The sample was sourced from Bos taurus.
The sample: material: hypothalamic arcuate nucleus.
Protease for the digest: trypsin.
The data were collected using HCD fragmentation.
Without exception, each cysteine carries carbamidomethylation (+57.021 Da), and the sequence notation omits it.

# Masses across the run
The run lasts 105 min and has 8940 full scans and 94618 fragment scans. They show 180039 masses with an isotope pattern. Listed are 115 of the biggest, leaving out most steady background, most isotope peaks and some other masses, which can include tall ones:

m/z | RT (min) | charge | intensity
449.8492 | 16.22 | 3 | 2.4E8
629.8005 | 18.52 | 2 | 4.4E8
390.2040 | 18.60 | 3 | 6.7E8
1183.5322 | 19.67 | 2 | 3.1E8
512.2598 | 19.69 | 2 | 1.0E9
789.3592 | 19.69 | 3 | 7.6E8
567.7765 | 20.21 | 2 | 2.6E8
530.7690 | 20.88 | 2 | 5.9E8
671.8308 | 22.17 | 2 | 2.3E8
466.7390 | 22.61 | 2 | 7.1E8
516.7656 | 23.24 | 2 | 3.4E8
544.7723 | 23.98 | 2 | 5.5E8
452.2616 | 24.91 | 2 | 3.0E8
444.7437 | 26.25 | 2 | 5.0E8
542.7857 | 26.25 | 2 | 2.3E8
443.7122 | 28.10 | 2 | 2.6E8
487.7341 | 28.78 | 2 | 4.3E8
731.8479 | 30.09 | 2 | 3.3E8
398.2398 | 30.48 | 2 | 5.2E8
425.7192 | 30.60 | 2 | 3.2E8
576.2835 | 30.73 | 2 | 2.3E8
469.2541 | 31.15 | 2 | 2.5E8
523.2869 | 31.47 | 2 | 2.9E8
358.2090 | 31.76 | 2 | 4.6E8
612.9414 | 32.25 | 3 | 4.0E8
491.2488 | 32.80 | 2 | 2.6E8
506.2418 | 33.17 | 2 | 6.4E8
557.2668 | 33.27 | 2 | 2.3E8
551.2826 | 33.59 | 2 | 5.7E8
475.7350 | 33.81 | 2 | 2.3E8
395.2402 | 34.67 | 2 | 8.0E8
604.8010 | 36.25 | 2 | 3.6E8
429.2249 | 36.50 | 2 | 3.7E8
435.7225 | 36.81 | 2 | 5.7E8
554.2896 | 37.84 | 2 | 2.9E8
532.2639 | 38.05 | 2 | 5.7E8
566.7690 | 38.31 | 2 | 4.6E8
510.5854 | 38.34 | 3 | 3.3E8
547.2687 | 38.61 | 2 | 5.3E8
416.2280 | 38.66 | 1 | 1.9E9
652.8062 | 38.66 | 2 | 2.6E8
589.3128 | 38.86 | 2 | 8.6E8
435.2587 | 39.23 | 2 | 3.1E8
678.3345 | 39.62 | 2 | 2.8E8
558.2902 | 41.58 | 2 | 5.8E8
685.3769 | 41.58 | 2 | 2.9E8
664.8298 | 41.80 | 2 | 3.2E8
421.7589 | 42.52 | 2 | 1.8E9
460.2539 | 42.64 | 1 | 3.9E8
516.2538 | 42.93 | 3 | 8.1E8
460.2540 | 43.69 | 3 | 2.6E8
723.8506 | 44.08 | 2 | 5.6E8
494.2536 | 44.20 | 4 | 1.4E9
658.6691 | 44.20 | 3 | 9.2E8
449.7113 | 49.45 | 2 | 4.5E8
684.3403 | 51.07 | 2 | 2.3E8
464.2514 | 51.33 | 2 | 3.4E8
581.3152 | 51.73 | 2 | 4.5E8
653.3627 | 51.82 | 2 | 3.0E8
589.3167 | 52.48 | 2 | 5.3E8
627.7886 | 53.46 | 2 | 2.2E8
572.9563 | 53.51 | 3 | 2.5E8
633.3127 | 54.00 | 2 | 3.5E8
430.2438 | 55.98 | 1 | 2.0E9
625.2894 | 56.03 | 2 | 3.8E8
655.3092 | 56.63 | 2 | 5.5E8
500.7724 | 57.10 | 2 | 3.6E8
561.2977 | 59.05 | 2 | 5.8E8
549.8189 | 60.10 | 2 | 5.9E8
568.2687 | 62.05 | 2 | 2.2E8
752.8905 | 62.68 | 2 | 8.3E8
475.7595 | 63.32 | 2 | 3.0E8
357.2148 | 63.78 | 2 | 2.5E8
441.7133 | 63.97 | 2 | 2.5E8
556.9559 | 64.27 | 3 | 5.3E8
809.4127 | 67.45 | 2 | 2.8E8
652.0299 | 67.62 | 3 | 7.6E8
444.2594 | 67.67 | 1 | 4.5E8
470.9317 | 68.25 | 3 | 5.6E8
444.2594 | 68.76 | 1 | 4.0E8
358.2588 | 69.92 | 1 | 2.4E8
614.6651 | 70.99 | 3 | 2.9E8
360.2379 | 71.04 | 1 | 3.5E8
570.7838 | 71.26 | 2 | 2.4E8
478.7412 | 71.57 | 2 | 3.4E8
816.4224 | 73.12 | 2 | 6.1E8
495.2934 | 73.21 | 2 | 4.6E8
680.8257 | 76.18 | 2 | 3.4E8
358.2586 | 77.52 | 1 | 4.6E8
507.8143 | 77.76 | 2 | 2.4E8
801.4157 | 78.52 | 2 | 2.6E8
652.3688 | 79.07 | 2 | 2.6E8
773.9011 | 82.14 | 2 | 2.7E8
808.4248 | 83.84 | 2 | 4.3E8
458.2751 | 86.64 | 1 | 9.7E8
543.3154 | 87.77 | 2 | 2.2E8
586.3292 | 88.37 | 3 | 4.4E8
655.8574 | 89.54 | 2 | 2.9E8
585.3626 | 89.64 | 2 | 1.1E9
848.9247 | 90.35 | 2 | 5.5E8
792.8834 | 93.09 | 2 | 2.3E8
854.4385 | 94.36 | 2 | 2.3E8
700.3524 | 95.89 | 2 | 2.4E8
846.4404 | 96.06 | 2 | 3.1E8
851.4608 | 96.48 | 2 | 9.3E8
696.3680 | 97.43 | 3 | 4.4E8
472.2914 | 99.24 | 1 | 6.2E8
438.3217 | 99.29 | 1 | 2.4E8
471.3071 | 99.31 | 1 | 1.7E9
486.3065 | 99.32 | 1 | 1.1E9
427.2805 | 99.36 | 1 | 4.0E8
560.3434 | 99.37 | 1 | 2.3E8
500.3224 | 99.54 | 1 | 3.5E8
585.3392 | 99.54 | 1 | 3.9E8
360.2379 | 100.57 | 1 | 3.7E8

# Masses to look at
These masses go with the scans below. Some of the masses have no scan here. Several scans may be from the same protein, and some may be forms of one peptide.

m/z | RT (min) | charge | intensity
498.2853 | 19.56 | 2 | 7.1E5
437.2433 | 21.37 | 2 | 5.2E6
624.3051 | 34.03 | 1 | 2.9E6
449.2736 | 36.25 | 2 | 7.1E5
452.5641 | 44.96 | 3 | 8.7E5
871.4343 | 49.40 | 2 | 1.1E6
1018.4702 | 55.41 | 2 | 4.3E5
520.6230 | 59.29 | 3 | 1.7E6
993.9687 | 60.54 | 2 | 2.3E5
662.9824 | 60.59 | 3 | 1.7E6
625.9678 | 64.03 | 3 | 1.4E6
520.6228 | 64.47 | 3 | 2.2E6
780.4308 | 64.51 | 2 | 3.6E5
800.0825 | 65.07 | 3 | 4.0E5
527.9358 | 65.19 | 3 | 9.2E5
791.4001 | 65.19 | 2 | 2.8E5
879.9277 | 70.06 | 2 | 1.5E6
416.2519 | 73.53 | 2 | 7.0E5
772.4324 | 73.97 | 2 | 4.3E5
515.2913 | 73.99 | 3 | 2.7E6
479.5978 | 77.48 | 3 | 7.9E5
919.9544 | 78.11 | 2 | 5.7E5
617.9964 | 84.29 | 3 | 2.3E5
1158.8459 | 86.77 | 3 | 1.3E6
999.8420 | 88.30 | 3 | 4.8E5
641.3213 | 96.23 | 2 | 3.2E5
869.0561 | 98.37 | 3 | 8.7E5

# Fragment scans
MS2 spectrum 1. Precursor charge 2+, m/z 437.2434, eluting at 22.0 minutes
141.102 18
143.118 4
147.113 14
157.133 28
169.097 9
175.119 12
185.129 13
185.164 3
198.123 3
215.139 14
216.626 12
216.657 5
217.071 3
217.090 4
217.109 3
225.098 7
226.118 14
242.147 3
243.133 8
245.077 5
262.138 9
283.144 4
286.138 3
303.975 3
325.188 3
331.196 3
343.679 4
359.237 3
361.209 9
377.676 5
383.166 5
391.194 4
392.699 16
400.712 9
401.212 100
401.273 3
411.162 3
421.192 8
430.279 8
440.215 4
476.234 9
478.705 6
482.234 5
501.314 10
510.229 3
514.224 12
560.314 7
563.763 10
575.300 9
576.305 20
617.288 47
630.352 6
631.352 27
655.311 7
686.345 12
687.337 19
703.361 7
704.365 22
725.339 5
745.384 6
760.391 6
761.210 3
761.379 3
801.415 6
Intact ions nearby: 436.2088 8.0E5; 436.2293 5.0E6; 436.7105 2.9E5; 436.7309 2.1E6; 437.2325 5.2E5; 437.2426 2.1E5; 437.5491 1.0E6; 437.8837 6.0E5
Sequence: LEASAQVR
Confidence in the match: 75%
Other candidates: LEAEKQR (10%)
Explained peaks, taking the likeliest candidate:
* 631.352 = y6
* 215.139 = a2
* 175.119 = y1
* 243.133 = b2
* 560.314 = y5
* 760.391 = y7

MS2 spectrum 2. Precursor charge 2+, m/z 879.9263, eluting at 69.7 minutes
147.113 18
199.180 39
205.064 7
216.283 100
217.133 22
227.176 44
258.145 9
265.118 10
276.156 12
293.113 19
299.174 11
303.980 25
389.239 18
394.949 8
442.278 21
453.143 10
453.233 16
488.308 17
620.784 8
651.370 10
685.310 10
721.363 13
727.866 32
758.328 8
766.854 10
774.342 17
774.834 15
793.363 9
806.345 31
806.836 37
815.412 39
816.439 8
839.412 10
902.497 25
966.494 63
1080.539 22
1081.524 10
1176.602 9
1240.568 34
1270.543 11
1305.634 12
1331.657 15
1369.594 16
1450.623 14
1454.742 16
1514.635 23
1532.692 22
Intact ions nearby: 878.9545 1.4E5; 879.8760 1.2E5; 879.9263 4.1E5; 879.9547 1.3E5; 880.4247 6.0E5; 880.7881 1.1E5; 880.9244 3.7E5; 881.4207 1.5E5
Sequence: LLYECNPM(ox)AYVIEK
Confidence in the match: 99%
Other candidates: none
Explained peaks:
* 966.494 = y8
* 227.176 = b2
* 199.180 = a2
* 1240.568 = y10
* 902.497 = y8-CH4SO
* 1532.692 = y12
* 1080.539 = y9
* 147.113 = y1
* 389.239 = y3
* 488.308 = y4
* 276.156 = y2
* 685.310 = y11++
* 453.143 = internal YEC
* 651.370 = y5
* 258.145 = y2-H2O
* 793.363 = b6
* 620.784 = y10++
* 758.328 = y12-NH3++

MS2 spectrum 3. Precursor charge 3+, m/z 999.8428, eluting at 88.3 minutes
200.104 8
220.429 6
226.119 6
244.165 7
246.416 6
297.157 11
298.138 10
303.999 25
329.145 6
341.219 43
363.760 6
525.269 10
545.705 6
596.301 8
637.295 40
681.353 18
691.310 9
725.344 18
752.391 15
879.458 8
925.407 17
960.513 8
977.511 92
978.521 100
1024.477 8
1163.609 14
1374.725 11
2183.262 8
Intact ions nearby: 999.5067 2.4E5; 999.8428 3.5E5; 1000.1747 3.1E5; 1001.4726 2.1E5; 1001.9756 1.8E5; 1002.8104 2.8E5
Sequence: AQVSGPEPLVPEAVAGAEMSVPQAPGADPPK as its M+1 isotope
Confidence in the match: 90%
Other candidates: none
Explained peaks:
* 978.521 = b10
* 977.511 = y10
* 341.219 = y3
* 681.353 = y7
* 752.391 = y8
* 1163.609 = y12
* 297.157 = internal PQA
* 1374.725 = b14
* 525.269 = internal PEAVAG
* 298.138 = internal PEA
* 879.458 = b9
* 960.513 = b10-H2O
* 200.104 = b2
* 244.165 = y2
* 329.145 = internal AGAE
* 226.119 = internal PQ

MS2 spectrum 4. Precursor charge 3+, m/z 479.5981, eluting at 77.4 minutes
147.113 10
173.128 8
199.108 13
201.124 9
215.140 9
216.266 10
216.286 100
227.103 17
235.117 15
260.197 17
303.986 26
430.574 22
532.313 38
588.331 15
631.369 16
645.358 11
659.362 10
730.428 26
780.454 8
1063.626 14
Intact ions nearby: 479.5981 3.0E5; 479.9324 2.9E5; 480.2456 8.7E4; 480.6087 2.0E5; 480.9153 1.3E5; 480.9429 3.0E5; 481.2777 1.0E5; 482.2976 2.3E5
Sequence: FPEPHVVLEELK
Confidence in the match: 99%
Other candidates: none
Explained peaks:
* 532.313 = y9++
* 730.428 = y6
* 430.574 = y11+++
* 260.197 = y2
* 631.369 = y5
* 588.331 = y10-NH3++
* 1063.626 = y9
* 645.358 = y11++
* 147.113 = y1

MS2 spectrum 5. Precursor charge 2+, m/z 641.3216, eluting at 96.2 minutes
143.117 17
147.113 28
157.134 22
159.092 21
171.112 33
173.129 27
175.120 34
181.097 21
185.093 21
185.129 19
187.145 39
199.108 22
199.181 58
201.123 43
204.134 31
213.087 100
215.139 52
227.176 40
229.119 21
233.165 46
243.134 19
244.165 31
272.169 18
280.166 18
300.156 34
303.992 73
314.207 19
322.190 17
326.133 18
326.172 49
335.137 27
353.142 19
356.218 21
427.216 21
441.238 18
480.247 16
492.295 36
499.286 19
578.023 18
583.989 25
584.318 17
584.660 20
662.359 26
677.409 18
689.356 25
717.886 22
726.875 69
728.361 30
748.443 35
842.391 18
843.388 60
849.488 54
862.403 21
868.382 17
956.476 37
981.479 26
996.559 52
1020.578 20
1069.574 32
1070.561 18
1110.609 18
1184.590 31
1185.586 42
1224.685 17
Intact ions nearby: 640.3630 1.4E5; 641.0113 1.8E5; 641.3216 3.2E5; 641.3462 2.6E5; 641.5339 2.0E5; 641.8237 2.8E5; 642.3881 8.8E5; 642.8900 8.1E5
Sequence: PDLLDFTFEGK
Confidence in the match: 99%
Other candidates: none
Explained peaks:
* 213.087 = b2
* 843.388 = y7
* 326.172 = b3
* 1185.586 = y10 M+1
* 956.476 = y8
* 1069.574 = y9
* 204.134 = y2
* 1184.590 = y10
* 728.361 = y6
* 147.113 = y1
* 185.093 = a2
* 480.247 = y4

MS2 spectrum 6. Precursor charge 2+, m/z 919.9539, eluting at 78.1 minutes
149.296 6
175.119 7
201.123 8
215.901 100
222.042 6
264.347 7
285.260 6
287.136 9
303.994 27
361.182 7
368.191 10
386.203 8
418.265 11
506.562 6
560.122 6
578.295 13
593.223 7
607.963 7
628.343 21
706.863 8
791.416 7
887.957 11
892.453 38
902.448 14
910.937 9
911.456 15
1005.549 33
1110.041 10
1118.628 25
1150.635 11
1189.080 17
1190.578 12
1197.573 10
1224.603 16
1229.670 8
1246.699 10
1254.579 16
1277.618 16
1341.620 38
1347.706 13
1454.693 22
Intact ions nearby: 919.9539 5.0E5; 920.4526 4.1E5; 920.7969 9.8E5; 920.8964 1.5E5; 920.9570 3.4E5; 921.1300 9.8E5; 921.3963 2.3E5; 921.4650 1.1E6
Sequence: GTGEM(ox)TQLLNSLCTAVK
Confidence in the match: 90%
Other candidates: none
Explained peaks:
* 892.453 = y8
* 1005.549 = y9
* 1118.628 = y10
* 911.456 = precursor-NH3++
* 578.295 = y5
* 1347.706 = y12
* 887.957 = precursor-CH4SO++
* 418.265 = y4
* 1246.699 = y11
* 910.937 = precursor-H2O++
* 1229.670 = y11-NH3
* 593.223 = b6

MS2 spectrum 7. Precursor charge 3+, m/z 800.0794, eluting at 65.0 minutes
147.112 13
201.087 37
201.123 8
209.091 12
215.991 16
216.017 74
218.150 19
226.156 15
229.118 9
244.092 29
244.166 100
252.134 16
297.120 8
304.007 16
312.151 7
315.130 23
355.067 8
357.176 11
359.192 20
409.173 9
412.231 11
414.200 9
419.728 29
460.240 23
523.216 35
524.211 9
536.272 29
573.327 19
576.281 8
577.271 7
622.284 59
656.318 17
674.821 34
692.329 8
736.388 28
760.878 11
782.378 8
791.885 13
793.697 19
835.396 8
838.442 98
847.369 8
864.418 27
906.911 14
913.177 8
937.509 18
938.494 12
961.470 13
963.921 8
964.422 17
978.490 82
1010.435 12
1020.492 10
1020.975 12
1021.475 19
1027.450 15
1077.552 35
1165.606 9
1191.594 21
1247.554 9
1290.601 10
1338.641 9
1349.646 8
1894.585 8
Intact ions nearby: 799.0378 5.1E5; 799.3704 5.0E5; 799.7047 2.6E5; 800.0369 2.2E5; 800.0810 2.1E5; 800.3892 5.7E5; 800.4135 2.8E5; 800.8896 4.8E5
Sequence: AGGM(ox)ATTGKETVLDIVPTDIHQK
Confidence in the match: 90%
Other candidates: none
Explained peaks:
* 838.442 = y7
* 674.821 = b14++
* 419.728 = y7++
* 1021.475 = b11
* 937.509 = y8
* 147.112 = y1
* 938.494 = y17-H2O++
* 412.231 = y3
* 1165.606 = y10

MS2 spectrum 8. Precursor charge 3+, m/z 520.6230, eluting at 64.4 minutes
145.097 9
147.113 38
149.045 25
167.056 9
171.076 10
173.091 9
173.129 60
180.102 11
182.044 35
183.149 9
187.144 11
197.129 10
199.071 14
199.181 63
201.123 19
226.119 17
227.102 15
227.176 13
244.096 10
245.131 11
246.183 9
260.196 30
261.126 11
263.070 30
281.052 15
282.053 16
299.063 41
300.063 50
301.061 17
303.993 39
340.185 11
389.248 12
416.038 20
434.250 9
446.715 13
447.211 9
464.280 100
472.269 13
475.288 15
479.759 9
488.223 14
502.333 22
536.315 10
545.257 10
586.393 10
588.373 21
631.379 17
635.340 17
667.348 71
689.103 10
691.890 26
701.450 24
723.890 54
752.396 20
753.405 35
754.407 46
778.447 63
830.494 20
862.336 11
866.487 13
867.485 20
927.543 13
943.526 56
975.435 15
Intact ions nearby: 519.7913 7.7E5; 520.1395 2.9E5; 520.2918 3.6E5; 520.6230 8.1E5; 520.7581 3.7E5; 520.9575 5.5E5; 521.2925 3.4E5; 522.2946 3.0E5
Sequence: ILM(ox)DKPEMNIVLK
Confidence in the match: 99%
Other candidates: none
Explained peaks:
* 667.348 = y11++
* 199.181 = a2
* 943.526 = y8
* 723.890 = y12++
* 147.113 = y1
* 260.196 = y2
* 691.890 = y12-CH4SO++
* 227.176 = b2
* 472.269 = y8++
* 536.315 = y9++
* 586.393 = y5
Probable second peptide in the scan: DM(ox)FEILTR, 2+, precursor 520.76. Ions: b2 263.070, y3 389.248, y4 502.333, y5 631.379, y6 778.447

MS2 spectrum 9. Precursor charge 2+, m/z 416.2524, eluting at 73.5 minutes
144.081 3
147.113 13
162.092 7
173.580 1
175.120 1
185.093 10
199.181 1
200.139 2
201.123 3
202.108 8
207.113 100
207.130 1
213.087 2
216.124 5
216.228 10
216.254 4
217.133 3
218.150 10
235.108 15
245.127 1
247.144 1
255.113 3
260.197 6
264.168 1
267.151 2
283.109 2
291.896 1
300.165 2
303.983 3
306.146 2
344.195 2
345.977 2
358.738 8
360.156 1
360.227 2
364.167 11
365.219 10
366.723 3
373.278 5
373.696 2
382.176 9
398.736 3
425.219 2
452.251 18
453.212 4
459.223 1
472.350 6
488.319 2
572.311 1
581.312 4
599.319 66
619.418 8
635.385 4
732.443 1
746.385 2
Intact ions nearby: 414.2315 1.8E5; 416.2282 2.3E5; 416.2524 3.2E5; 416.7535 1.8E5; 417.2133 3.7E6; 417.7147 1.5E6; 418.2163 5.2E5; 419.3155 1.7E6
Sequence: DPFVLIK
Confidence in the match: 99%
Other candidates: none
Explained peaks:
* 147.113 = y1
* 185.093 = a2
* 619.418 = y5
* 358.738 = y6++
* 472.350 = y4
* 260.197 = y2
* 373.278 = y3
* 213.087 = b2
* 360.156 = b3
* 459.223 = b4
* 572.311 = b5
Probable second peptide in the scan: SFFSFAK, 2+, precursor 417.21. Ions: y2 218.150, b2 235.108, y3 365.219, b3 382.176, y4 452.251, y5 599.319, y6 746.385

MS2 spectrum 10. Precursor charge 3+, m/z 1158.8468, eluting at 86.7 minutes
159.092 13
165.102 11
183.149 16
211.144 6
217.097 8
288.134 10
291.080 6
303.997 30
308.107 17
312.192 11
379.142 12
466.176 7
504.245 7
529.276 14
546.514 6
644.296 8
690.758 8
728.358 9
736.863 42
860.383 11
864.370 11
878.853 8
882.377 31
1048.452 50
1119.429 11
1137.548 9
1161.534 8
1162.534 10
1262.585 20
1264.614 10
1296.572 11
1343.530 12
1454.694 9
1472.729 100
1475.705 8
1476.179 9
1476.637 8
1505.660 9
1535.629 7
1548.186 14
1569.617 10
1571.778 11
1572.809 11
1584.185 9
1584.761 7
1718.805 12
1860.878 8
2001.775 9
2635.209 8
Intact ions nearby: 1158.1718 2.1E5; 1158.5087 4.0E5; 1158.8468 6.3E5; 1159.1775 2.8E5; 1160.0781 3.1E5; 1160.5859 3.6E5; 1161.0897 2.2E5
Sequence: FCASGPYVGEDCPQWM(ox)VPITISTSEDSSHAK as its M+2 isotope
Confidence in the match: 50%
Other candidates: FCASGPYVGEDCPQ(deam)WM(ox)VPITISTSEDSSHAK as its M+1 isotope (35%); FCASGPYVGEDCP(ox)QWMVPITISTSEDSSHAK as its M+2 isotope (5%)
Explained peaks, taking the likeliest candidate:
* 1472.729 = y14
* 1048.452 = y10
* 736.863 = y14++
* 882.377 = b8
* 1262.585 = y12
* 308.107 = b2
* 183.149 = internal PI-CO
* 529.276 = y5
* 159.092 = W immonium
* 1343.530 = b12
* 379.142 = b3
* 1718.805 = y16
* 312.192 = internal PIT
* 864.370 = b8-H2O
* 1571.778 = y15
* 860.383 = y8
* 1162.534 = y11 M+1
* 1454.694 = y14-H2O
* 728.358 = y14-NH3++
* 1161.534 = y11
* 644.296 = y6
* 466.176 = b4
* 211.144 = internal PI

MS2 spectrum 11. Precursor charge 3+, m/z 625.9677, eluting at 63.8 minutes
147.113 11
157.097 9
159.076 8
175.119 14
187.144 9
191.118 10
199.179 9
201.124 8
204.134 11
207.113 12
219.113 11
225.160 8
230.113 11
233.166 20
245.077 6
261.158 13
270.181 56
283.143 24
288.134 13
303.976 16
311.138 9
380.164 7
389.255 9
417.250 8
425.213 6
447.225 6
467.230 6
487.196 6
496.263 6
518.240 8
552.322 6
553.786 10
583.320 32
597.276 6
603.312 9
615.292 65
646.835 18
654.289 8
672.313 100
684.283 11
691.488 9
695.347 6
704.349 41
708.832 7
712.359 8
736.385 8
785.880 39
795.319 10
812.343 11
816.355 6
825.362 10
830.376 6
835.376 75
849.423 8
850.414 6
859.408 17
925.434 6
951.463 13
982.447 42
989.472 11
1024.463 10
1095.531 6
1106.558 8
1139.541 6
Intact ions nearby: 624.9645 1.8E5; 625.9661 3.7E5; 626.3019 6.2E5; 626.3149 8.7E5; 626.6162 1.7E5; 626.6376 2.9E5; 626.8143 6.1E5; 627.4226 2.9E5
Sequence: ASFYDSVSGLHEPPVDR
Confidence in the match: 99%
Other candidates: none
Explained peaks:
* 704.349 = y13++
* 785.880 = y14++
* 583.320 = y5
* 646.835 = y12++
* 859.408 = y15++
* 175.119 = y1
* 288.134 = b3-H2O
* 553.786 = y10++
* 603.312 = y11++
* 712.359 = y6
* 849.423 = y7
* 1106.558 = y10
* 159.076 = b2
* 425.213 = y7++
* 850.414 = y15-H2O++
* 695.347 = y6-NH3

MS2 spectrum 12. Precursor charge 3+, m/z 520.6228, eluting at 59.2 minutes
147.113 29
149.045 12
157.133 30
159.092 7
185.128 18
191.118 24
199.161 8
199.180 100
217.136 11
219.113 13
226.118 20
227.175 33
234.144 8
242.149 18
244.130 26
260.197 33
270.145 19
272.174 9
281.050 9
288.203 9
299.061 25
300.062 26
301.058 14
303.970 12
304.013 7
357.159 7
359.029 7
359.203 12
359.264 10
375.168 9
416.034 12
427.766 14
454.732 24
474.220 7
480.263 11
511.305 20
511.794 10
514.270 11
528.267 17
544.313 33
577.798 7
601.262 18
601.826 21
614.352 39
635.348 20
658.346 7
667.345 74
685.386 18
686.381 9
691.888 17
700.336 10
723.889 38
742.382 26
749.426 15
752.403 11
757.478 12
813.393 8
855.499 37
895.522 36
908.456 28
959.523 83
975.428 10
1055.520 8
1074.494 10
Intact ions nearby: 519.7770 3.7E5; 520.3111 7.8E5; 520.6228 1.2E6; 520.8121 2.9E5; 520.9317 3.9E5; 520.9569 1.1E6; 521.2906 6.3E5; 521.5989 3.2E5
The same precursor as scan 8, but 5 min earlier. A modification may sit on another residue here, which would move the fragments between the two sites. Shared peaks include scan 8's b2, y1, y2, y11++ and y12++.
Sequence: ILMDKPEM(ox)NIVLK
Confidence in the match: 99%
Other candidates: none
Explained peaks:
* 199.180 = a2
* 959.523 = y8
* 667.345 = y11++
* 723.889 = y12++
* 895.522 = y8-CH4SO
* 227.175 = b2
* 544.313 = y9++
* 260.197 = y2
* 147.113 = y1
* 601.826 = y10++
* 635.348 = y11-CH4SO++
* 601.262 = internal PEM(ox)NI
* 691.888 = y12-CH4SO++
* 480.263 = y8++
* 359.264 = y3
* 700.336 = internal PEM(ox)NIV
* 375.168 = internal MDK
* 658.346 = y11-H2O++
Probable second peptide in the scan: ALGLAPGELAK, 2+, precursor 520.31. Ions: b2 185.128, b3 242.149, y6 614.352, y7 685.386, y9 855.499

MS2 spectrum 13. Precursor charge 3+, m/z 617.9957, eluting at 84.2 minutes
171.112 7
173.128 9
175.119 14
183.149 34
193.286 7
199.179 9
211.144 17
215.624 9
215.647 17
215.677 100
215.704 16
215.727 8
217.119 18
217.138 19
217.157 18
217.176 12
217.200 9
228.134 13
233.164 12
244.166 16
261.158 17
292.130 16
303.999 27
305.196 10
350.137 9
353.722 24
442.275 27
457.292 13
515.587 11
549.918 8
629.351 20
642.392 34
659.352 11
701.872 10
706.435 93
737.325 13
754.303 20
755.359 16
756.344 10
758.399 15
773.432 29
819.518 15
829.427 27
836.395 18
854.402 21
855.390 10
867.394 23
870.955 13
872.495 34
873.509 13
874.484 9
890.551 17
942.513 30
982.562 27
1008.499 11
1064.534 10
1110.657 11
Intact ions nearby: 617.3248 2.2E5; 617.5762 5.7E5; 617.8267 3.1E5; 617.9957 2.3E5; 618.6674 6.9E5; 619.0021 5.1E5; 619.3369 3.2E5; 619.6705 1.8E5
Sequence: EHSNTANIIVMSLPVAR
Confidence in the match: 90%
Other candidates: none
Explained peaks:
* 872.495 = y8
* 642.392 = y6
* 773.432 = y7
* 442.275 = y4
* 867.394 = b8
* 754.303 = b7
* 175.119 = y1
Probable second peptide in the scan: IGGVQQDTILAEGLHFR, 3+, precursor 618.67. Ions: b2 171.112, b3 228.134, y5 629.351, y7 829.427, y8 942.513

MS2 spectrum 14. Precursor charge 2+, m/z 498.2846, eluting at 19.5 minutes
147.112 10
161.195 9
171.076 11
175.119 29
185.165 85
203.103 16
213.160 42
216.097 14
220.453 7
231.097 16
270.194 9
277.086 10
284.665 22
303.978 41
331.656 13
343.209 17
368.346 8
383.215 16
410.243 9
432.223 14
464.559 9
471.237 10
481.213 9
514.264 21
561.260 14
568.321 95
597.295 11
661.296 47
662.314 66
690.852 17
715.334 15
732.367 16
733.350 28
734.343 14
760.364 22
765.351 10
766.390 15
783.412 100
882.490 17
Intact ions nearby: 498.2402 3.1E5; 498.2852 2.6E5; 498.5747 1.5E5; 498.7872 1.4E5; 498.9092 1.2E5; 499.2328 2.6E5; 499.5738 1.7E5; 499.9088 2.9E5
Sequence: IVSQPQPAR
Confidence in the match: 80%
Other candidates: none
Explained peaks:
* 783.412 = y7
* 568.321 = y5
* 185.165 = a2
* 213.160 = b2
* 175.119 = y1
* 284.665 = y5++
* 343.209 = y3
* 766.390 = y7-NH3
* 216.097 = internal SQ
* 410.243 = b4-H2O

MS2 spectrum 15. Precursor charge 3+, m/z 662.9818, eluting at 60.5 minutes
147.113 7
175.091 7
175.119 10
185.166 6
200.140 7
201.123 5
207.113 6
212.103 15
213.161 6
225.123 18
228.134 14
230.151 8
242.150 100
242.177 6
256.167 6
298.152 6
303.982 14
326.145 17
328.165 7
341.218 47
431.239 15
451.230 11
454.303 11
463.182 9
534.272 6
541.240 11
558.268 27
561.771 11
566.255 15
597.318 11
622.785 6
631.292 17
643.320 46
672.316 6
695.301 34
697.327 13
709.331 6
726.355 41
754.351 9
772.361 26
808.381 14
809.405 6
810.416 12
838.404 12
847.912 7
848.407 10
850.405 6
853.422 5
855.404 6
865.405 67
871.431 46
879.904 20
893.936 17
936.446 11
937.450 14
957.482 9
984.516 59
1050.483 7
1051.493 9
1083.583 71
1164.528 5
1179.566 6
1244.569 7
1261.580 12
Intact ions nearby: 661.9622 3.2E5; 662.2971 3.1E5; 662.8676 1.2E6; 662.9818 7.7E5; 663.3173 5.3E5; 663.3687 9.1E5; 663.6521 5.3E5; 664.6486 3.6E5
Sequence: KWENPAPNNAGLEDFER
Confidence in the match: 99%
Other candidates: none
Explained peaks:
* 242.150 = internal AGL
* 865.405 = y7
* 726.355 = b6
* 695.301 = y5
* 558.268 = b4
* 772.361 = y14++
* 631.292 = y11++
* 326.145 = internal PNN
* 566.255 = y4
* 937.450 = b8
* 808.381 = y6
* 1261.580 = y11
* 541.240 = b4-NH3
* 451.230 = y3
* 936.446 = y8
* 561.771 = b10++
* 175.119 = y1
* 1051.493 = b9
* 1050.483 = y9
* 1244.569 = y11-NH3
* 328.165 = b5++
* 1179.566 = b11
* 298.152 = b2-NH3
* 709.331 = b6-NH3
* 622.785 = y11-NH3++
* 1164.528 = y10

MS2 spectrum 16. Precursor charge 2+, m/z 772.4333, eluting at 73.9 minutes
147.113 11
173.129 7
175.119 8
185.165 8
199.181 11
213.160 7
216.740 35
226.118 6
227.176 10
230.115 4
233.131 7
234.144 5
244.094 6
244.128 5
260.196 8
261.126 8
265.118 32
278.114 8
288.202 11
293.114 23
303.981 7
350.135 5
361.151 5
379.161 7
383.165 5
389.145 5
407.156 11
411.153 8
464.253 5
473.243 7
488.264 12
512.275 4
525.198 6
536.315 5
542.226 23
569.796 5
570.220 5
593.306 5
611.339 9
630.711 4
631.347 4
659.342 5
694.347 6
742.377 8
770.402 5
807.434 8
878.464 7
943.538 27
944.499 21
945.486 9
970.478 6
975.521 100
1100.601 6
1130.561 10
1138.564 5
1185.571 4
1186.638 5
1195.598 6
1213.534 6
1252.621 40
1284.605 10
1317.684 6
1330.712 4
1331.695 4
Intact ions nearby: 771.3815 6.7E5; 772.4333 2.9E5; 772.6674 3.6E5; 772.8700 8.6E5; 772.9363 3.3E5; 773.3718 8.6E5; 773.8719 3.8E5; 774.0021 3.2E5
Against scan 12, the neutral mass is about 15.99 Da lighter. Recurring here: scan 12's b2, y1 and y2. Moved by the same mass, divided by the ion's charge: that scan's y8 to 943.538, y9++ to 536.315, y11++ to 659.342.
Sequence: ILMDKPEMNIVLK
Confidence in the match: 90%
Other candidates: none
Explained peaks:
* 943.538 = y8
* 147.113 = y1
* 199.181 = a2
* 227.176 = b2
* 260.196 = y2
* 473.243 = b4
* 1317.684 = y11
* 593.306 = b10++
* 1186.638 = y10
* 659.342 = y11++
* 536.315 = y9++
Probable second peptide in the scan: YEGGYPALTEVMSK, 2+, precursor 772.87. Ions: y2 234.144, b2 293.114, b3 350.135, b4 407.156, y4 464.253, b5 570.220, y6 694.347, y8 878.464, y9 975.521, y11 1195.598, y12 1252.621

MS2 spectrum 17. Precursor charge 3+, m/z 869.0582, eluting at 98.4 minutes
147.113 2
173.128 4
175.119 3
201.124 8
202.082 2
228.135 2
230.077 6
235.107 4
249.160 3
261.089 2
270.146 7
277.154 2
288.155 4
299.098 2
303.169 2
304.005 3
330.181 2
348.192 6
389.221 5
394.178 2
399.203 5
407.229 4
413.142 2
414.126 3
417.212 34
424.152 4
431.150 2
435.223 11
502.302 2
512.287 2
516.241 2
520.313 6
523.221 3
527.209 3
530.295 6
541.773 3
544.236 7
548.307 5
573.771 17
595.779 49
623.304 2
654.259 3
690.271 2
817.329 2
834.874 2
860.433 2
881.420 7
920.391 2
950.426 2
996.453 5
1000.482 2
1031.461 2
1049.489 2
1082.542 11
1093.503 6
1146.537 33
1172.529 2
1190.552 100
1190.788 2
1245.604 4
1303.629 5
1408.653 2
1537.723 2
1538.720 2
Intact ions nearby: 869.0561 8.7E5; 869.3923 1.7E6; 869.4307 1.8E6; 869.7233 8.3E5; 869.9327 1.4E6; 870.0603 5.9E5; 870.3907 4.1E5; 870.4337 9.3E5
Sequence: DNSNLYMVMEYVPGGEM(ox)FSHLR
Confidence in the match: 99%
Other candidates: none
Explained peaks:
* 417.212 = internal YVPG
* 1146.537 = y10
* 573.771 = y10++
* 1082.542 = y10-CH4SO
* 544.236 = b5
* 230.077 = b2
* 424.152 = internal MEY
* 1245.604 = y11
* 523.221 = internal VMEY
* 175.119 = y1
* 541.773 = y10-CH4SO++
* 527.209 = b5-NH3
* 414.126 = b4-NH3
* 512.287 = y4
* 1049.489 = y9
* 623.304 = y11++
* 330.181 = y5++
* 1538.720 = y13 M+1
* 834.874 = y14++
* 394.178 = internal YMV
* 1408.653 = y12
* 202.082 = a2
* 1031.461 = y17++
* 431.150 = b4
* 413.142 = b4-H2O
* 920.391 = b8-NH3
* 1537.723 = y13
* 299.098 = b3-H2O
* 690.271 = b6-NH3
* 516.241 = y9-H2O++
Probable second peptide in the scan: SISFIPPDGEFELMR, 2+, precursor 869.43. Ions: b2 201.124, b3 288.155, b4 435.223, b5 548.307, y7 881.420, y9 1093.503, y10 1190.552, y11 1303.629

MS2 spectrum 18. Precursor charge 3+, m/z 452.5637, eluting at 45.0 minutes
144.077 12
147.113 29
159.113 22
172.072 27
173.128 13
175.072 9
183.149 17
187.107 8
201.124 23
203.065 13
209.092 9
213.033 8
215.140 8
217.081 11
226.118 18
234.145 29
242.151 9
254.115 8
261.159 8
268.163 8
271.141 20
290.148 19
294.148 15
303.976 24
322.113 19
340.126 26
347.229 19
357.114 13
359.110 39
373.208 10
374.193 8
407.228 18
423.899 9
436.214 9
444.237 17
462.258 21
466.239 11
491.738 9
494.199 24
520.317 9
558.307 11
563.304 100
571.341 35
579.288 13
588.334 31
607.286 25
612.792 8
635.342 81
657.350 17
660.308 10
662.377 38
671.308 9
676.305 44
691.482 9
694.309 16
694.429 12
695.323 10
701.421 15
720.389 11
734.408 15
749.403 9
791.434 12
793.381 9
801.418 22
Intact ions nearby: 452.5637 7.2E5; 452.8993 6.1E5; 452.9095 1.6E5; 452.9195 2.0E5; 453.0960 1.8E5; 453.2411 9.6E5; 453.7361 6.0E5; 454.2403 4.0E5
Sequence: SDHPGISVTDLSK
Confidence in the match: 99%
Other candidates: none
Explained peaks:
* 563.304 = y5
* 676.305 = b7-H2O
* 662.377 = y6
* 234.145 = y2
* 147.113 = y1
* 340.126 = b3
* 607.286 = b6
* 494.199 = b5
* 462.258 = y4
* 322.113 = b3-H2O
* 347.229 = y3
* 694.309 = b7
* 579.288 = a6
* 203.065 = b2
* 749.403 = y7
* 175.072 = a2
* 793.381 = b8
Probable second peptide in the scan: NGVDLLM(ox)K, 2+, precursor 453.24. Ions: b2 172.072, b3 271.141, y2 294.148, y4 520.317, y5 635.342, y6 734.408, y7 791.434

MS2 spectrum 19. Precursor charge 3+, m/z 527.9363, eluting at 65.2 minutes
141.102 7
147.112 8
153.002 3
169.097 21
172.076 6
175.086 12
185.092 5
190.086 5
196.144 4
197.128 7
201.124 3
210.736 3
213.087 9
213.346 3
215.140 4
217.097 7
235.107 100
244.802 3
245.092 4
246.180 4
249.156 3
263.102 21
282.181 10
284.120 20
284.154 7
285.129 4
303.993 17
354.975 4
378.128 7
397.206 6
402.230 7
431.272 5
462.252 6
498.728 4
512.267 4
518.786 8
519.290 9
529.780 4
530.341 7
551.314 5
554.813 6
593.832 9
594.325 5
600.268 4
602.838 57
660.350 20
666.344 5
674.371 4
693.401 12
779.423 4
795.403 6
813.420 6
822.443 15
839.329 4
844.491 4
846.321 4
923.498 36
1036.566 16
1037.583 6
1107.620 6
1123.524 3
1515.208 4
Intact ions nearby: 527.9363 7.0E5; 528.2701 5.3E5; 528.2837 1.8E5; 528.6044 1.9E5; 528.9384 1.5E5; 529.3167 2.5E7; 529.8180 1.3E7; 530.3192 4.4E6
Sequence: DFDPALTEYVQRK
Confidence in the match: 99%
Other candidates: none
Explained peaks:
* 235.107 = a2
* 602.838 = y10++
* 923.498 = y7
* 263.102 = b2
* 169.097 = internal PA
* 660.350 = y11++
* 1036.566 = y8
* 822.443 = y6
* 693.401 = y5
* 282.181 = internal PAL
* 593.832 = y10-H2O++
* 213.087 = internal DP
* 519.290 = y8++ M+1
* 518.786 = y8++
* 147.112 = y1
* 530.341 = y4
* 378.128 = b3
* 141.102 = internal PA-CO
* 197.128 = internal LT-H2O
* 402.230 = y10+++
* 1107.620 = y9
* 462.252 = y7++
* 397.206 = internal DPAL
* 185.092 = internal DP-CO
* 431.272 = y3
* 594.325 = y10-NH3++
* 245.092 = b2-H2O
* 512.267 = internal PALTE
* 215.140 = internal LT

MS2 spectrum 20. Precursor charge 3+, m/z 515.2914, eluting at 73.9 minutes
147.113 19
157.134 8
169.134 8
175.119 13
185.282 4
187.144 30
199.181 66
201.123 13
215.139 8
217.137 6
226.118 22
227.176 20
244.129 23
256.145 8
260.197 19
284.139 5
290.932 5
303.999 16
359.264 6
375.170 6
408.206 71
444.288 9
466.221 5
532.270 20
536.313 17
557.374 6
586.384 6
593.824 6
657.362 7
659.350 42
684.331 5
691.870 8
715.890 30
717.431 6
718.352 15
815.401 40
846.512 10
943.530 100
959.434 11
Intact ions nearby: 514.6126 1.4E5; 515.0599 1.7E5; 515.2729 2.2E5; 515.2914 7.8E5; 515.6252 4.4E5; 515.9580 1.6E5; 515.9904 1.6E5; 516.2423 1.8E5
The same neutral mass as scan 16, in a different charge state and at about the same time. Recurring here: scan 16's b2, y1, y2, y8, y9++ and y11++.
Sequence: ILMDKPEMNIVLK
Confidence in the match: 99%
Other candidates: none
Explained peaks:
* 943.530 = y8
* 199.181 = a2
* 659.350 = y11++
* 715.890 = y12++
* 244.129 = internal DK
* 227.176 = b2
* 260.197 = y2
* 147.113 = y1
* 536.313 = y9++
* 593.824 = y10++
* 717.431 = y6
* 375.170 = internal MDK
* 359.264 = y3

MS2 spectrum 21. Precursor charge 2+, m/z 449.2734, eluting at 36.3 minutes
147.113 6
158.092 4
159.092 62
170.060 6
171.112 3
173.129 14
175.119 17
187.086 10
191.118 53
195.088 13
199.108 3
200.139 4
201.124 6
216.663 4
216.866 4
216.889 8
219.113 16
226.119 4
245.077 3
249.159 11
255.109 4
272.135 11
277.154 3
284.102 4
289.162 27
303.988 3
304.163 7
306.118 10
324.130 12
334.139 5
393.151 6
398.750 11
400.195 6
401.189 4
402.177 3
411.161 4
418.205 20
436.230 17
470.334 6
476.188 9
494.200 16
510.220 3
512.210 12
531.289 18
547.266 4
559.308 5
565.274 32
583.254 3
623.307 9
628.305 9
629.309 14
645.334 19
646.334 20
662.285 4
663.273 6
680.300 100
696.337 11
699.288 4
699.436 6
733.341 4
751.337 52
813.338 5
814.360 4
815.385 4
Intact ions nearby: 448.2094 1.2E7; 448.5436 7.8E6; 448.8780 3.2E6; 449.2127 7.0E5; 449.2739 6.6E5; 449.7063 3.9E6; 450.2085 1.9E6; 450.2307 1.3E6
Sequence: TPTQPLLK
Confidence in the match: 90%
Other candidates: none
Explained peaks:
* 398.750 = y7++
* 699.436 = y6
* 147.113 = y1
* 470.334 = y4
* 171.112 = a2
* 199.108 = b2
Probable second peptide in the scan: HGESTWNLENR, 3+, precursor 448.21. Ions: y1 175.119, b2 195.088, y2 289.162, b3 324.130, b4 411.161, y3 418.205, b5 512.210, y4 531.289, y5 645.334

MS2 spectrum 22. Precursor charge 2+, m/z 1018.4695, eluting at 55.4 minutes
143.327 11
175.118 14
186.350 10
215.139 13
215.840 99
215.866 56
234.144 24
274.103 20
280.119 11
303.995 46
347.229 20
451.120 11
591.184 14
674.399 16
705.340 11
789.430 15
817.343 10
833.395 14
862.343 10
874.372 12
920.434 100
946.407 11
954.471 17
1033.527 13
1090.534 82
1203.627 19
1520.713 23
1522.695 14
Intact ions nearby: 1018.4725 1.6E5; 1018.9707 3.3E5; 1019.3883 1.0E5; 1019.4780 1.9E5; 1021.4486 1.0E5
Sequence: ELSGESDDLGISQDDQLSK
Confidence in the match: 99%
Other candidates: none
Explained peaks:
* 920.434 = y8
* 1090.534 = y10
* 234.144 = y2
* 1520.713 = y14
* 274.103 = internal SGE
* 347.229 = y3
* 1203.627 = y11
* 833.395 = y7
* 1033.527 = y9
* 215.139 = a2
* 705.340 = y6
* 946.407 = b9

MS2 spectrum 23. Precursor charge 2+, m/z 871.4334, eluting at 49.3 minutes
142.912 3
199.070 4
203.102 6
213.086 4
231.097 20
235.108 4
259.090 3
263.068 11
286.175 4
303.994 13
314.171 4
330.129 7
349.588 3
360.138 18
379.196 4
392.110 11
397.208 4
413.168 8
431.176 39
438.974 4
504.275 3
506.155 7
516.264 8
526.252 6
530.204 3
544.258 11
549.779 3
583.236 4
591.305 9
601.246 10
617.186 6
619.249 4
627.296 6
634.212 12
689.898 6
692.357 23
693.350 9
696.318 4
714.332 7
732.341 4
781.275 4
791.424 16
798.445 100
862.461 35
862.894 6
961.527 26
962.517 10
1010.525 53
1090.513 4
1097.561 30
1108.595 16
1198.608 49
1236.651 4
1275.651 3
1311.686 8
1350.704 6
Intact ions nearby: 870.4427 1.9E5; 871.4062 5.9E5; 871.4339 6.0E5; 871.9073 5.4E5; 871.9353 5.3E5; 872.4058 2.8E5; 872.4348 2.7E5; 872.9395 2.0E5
Sequence: TEEAITSPDPGPGTLTR
Confidence in the match: 90%
Other candidates: none
Explained peaks:
* 798.445 = y8
* 1010.525 = y10
* 1198.608 = y12
* 431.176 = b4
* 1097.561 = y11
* 231.097 = b2
* 360.138 = b3
* 544.258 = b5
* 1311.686 = y13
* 516.264 = a5
* 413.168 = b4-H2O
* 330.129 = internal EEA
* 714.332 = b7-H2O
* 526.252 = b5-H2O
* 627.296 = b6-H2O
* 203.102 = a2
* 314.171 = internal EAI
* 213.086 = b2-H2O
* 286.175 = internal AIT
* 732.341 = b7
* 259.090 = internal EE

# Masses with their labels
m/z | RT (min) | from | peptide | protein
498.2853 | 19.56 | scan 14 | IVSQPQPAR (uncertain) | CCAR1, if the peptide is right
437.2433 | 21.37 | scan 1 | LEASAQVR (uncertain) | NPEPPS, if the peptide is right
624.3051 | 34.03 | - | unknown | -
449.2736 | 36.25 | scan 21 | TPTQPLLK | SLC12A2
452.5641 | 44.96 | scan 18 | SDHPGISVTDLSK | SSRP1
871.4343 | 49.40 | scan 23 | TEEAITSPDPGPGTLTR | TBC1D10B
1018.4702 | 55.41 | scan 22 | ELSGESDDLGISQDDQLSK | SH3KBP1
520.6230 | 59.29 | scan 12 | ILMDKPEM(ox)NIVLK | NPEPPS
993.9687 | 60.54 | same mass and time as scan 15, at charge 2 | KWENPAPNNAGLEDFER | PRKACB
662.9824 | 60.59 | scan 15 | KWENPAPNNAGLEDFER | PRKACB
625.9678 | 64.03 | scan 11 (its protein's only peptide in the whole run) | ASFYDSVSGLHEPPVDR | Nonmuscle myosin heavy chain B (Q27988) (rests on one peptide)
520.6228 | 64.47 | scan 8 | ILM(ox)DKPEMNIVLK | NPEPPS
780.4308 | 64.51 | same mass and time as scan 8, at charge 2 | ILM(ox)DKPEMNIVLK | NPEPPS
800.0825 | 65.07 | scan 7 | AGGM(ox)ATTGKETVLDIVPTDIHQK | FBP1
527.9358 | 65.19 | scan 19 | DFDPALTEYVQRK | FBP1
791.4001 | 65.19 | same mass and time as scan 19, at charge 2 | DFDPALTEYVQRK | FBP1
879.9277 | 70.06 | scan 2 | LLYECNPM(ox)AYVIEK | FBP1
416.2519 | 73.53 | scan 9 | DPFVLIK | CCAR1
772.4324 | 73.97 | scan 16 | ILMDKPEMNIVLK | NPEPPS
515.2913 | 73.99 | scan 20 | ILMDKPEMNIVLK | NPEPPS
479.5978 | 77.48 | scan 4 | FPEPHVVLEELK | SELENOH
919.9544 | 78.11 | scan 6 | GTGEM(ox)TQLLNSLCTAVK | FBP1
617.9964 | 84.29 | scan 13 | EHSNTANIIVMSLPVAR | SLC12A2
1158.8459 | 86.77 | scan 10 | FCASGPYVGEDCPQWM(ox)VPITISTSEDSSHAK as its M+2 isotope (modification uncertain) | NPEPPS
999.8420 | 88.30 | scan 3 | AQVSGPEPLVPEAVAGAEMSVPQAPGADPPK as its M+1 isotope | TBC1D10B
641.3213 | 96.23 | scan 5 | PDLLDFTFEGK | NPEPPS
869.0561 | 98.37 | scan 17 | DNSNLYMVMEYVPGGEM(ox)FSHLR | PRKACB (or a close relative)

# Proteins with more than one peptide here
- Scans 2, 6, 7 and 19: 4 peptides of Fructose-1,6-bisphosphatase 1 (FBP1, Q3SZB7). These scans cover residues 27-43, 219-231 and 278-314 of its 338 residues.
- Scans 3 and 23: 2 peptides of TBC1 domain family member 10B (TBC1D10B, A0AAA9SQL2). These scans cover residues 97-144 of its 875 residues.
- Scans 5, 8, 10, 12, 16 and 20: 3 peptides of Aminopeptidase (NPEPPS, E1BP91). These scans cover residues 71-81, 528-558 and 561-573 of its 921 residues. Scan 1 may belong here too.
- Scans 13 and 21: 2 peptides of Solute carrier family 12 member 2 (SLC12A2, F1MS08). These scans cover residues 976-983 and 1150-1166 of its 1204 residues.
- Scans 15 and 17: 2 peptides of cAMP-dependent protein kinase catalytic subunit beta (PRKACB, P05131). These scans cover residues 30-46 and 113-134 of its 351 residues. 1 of the peptides could also come from a close relative.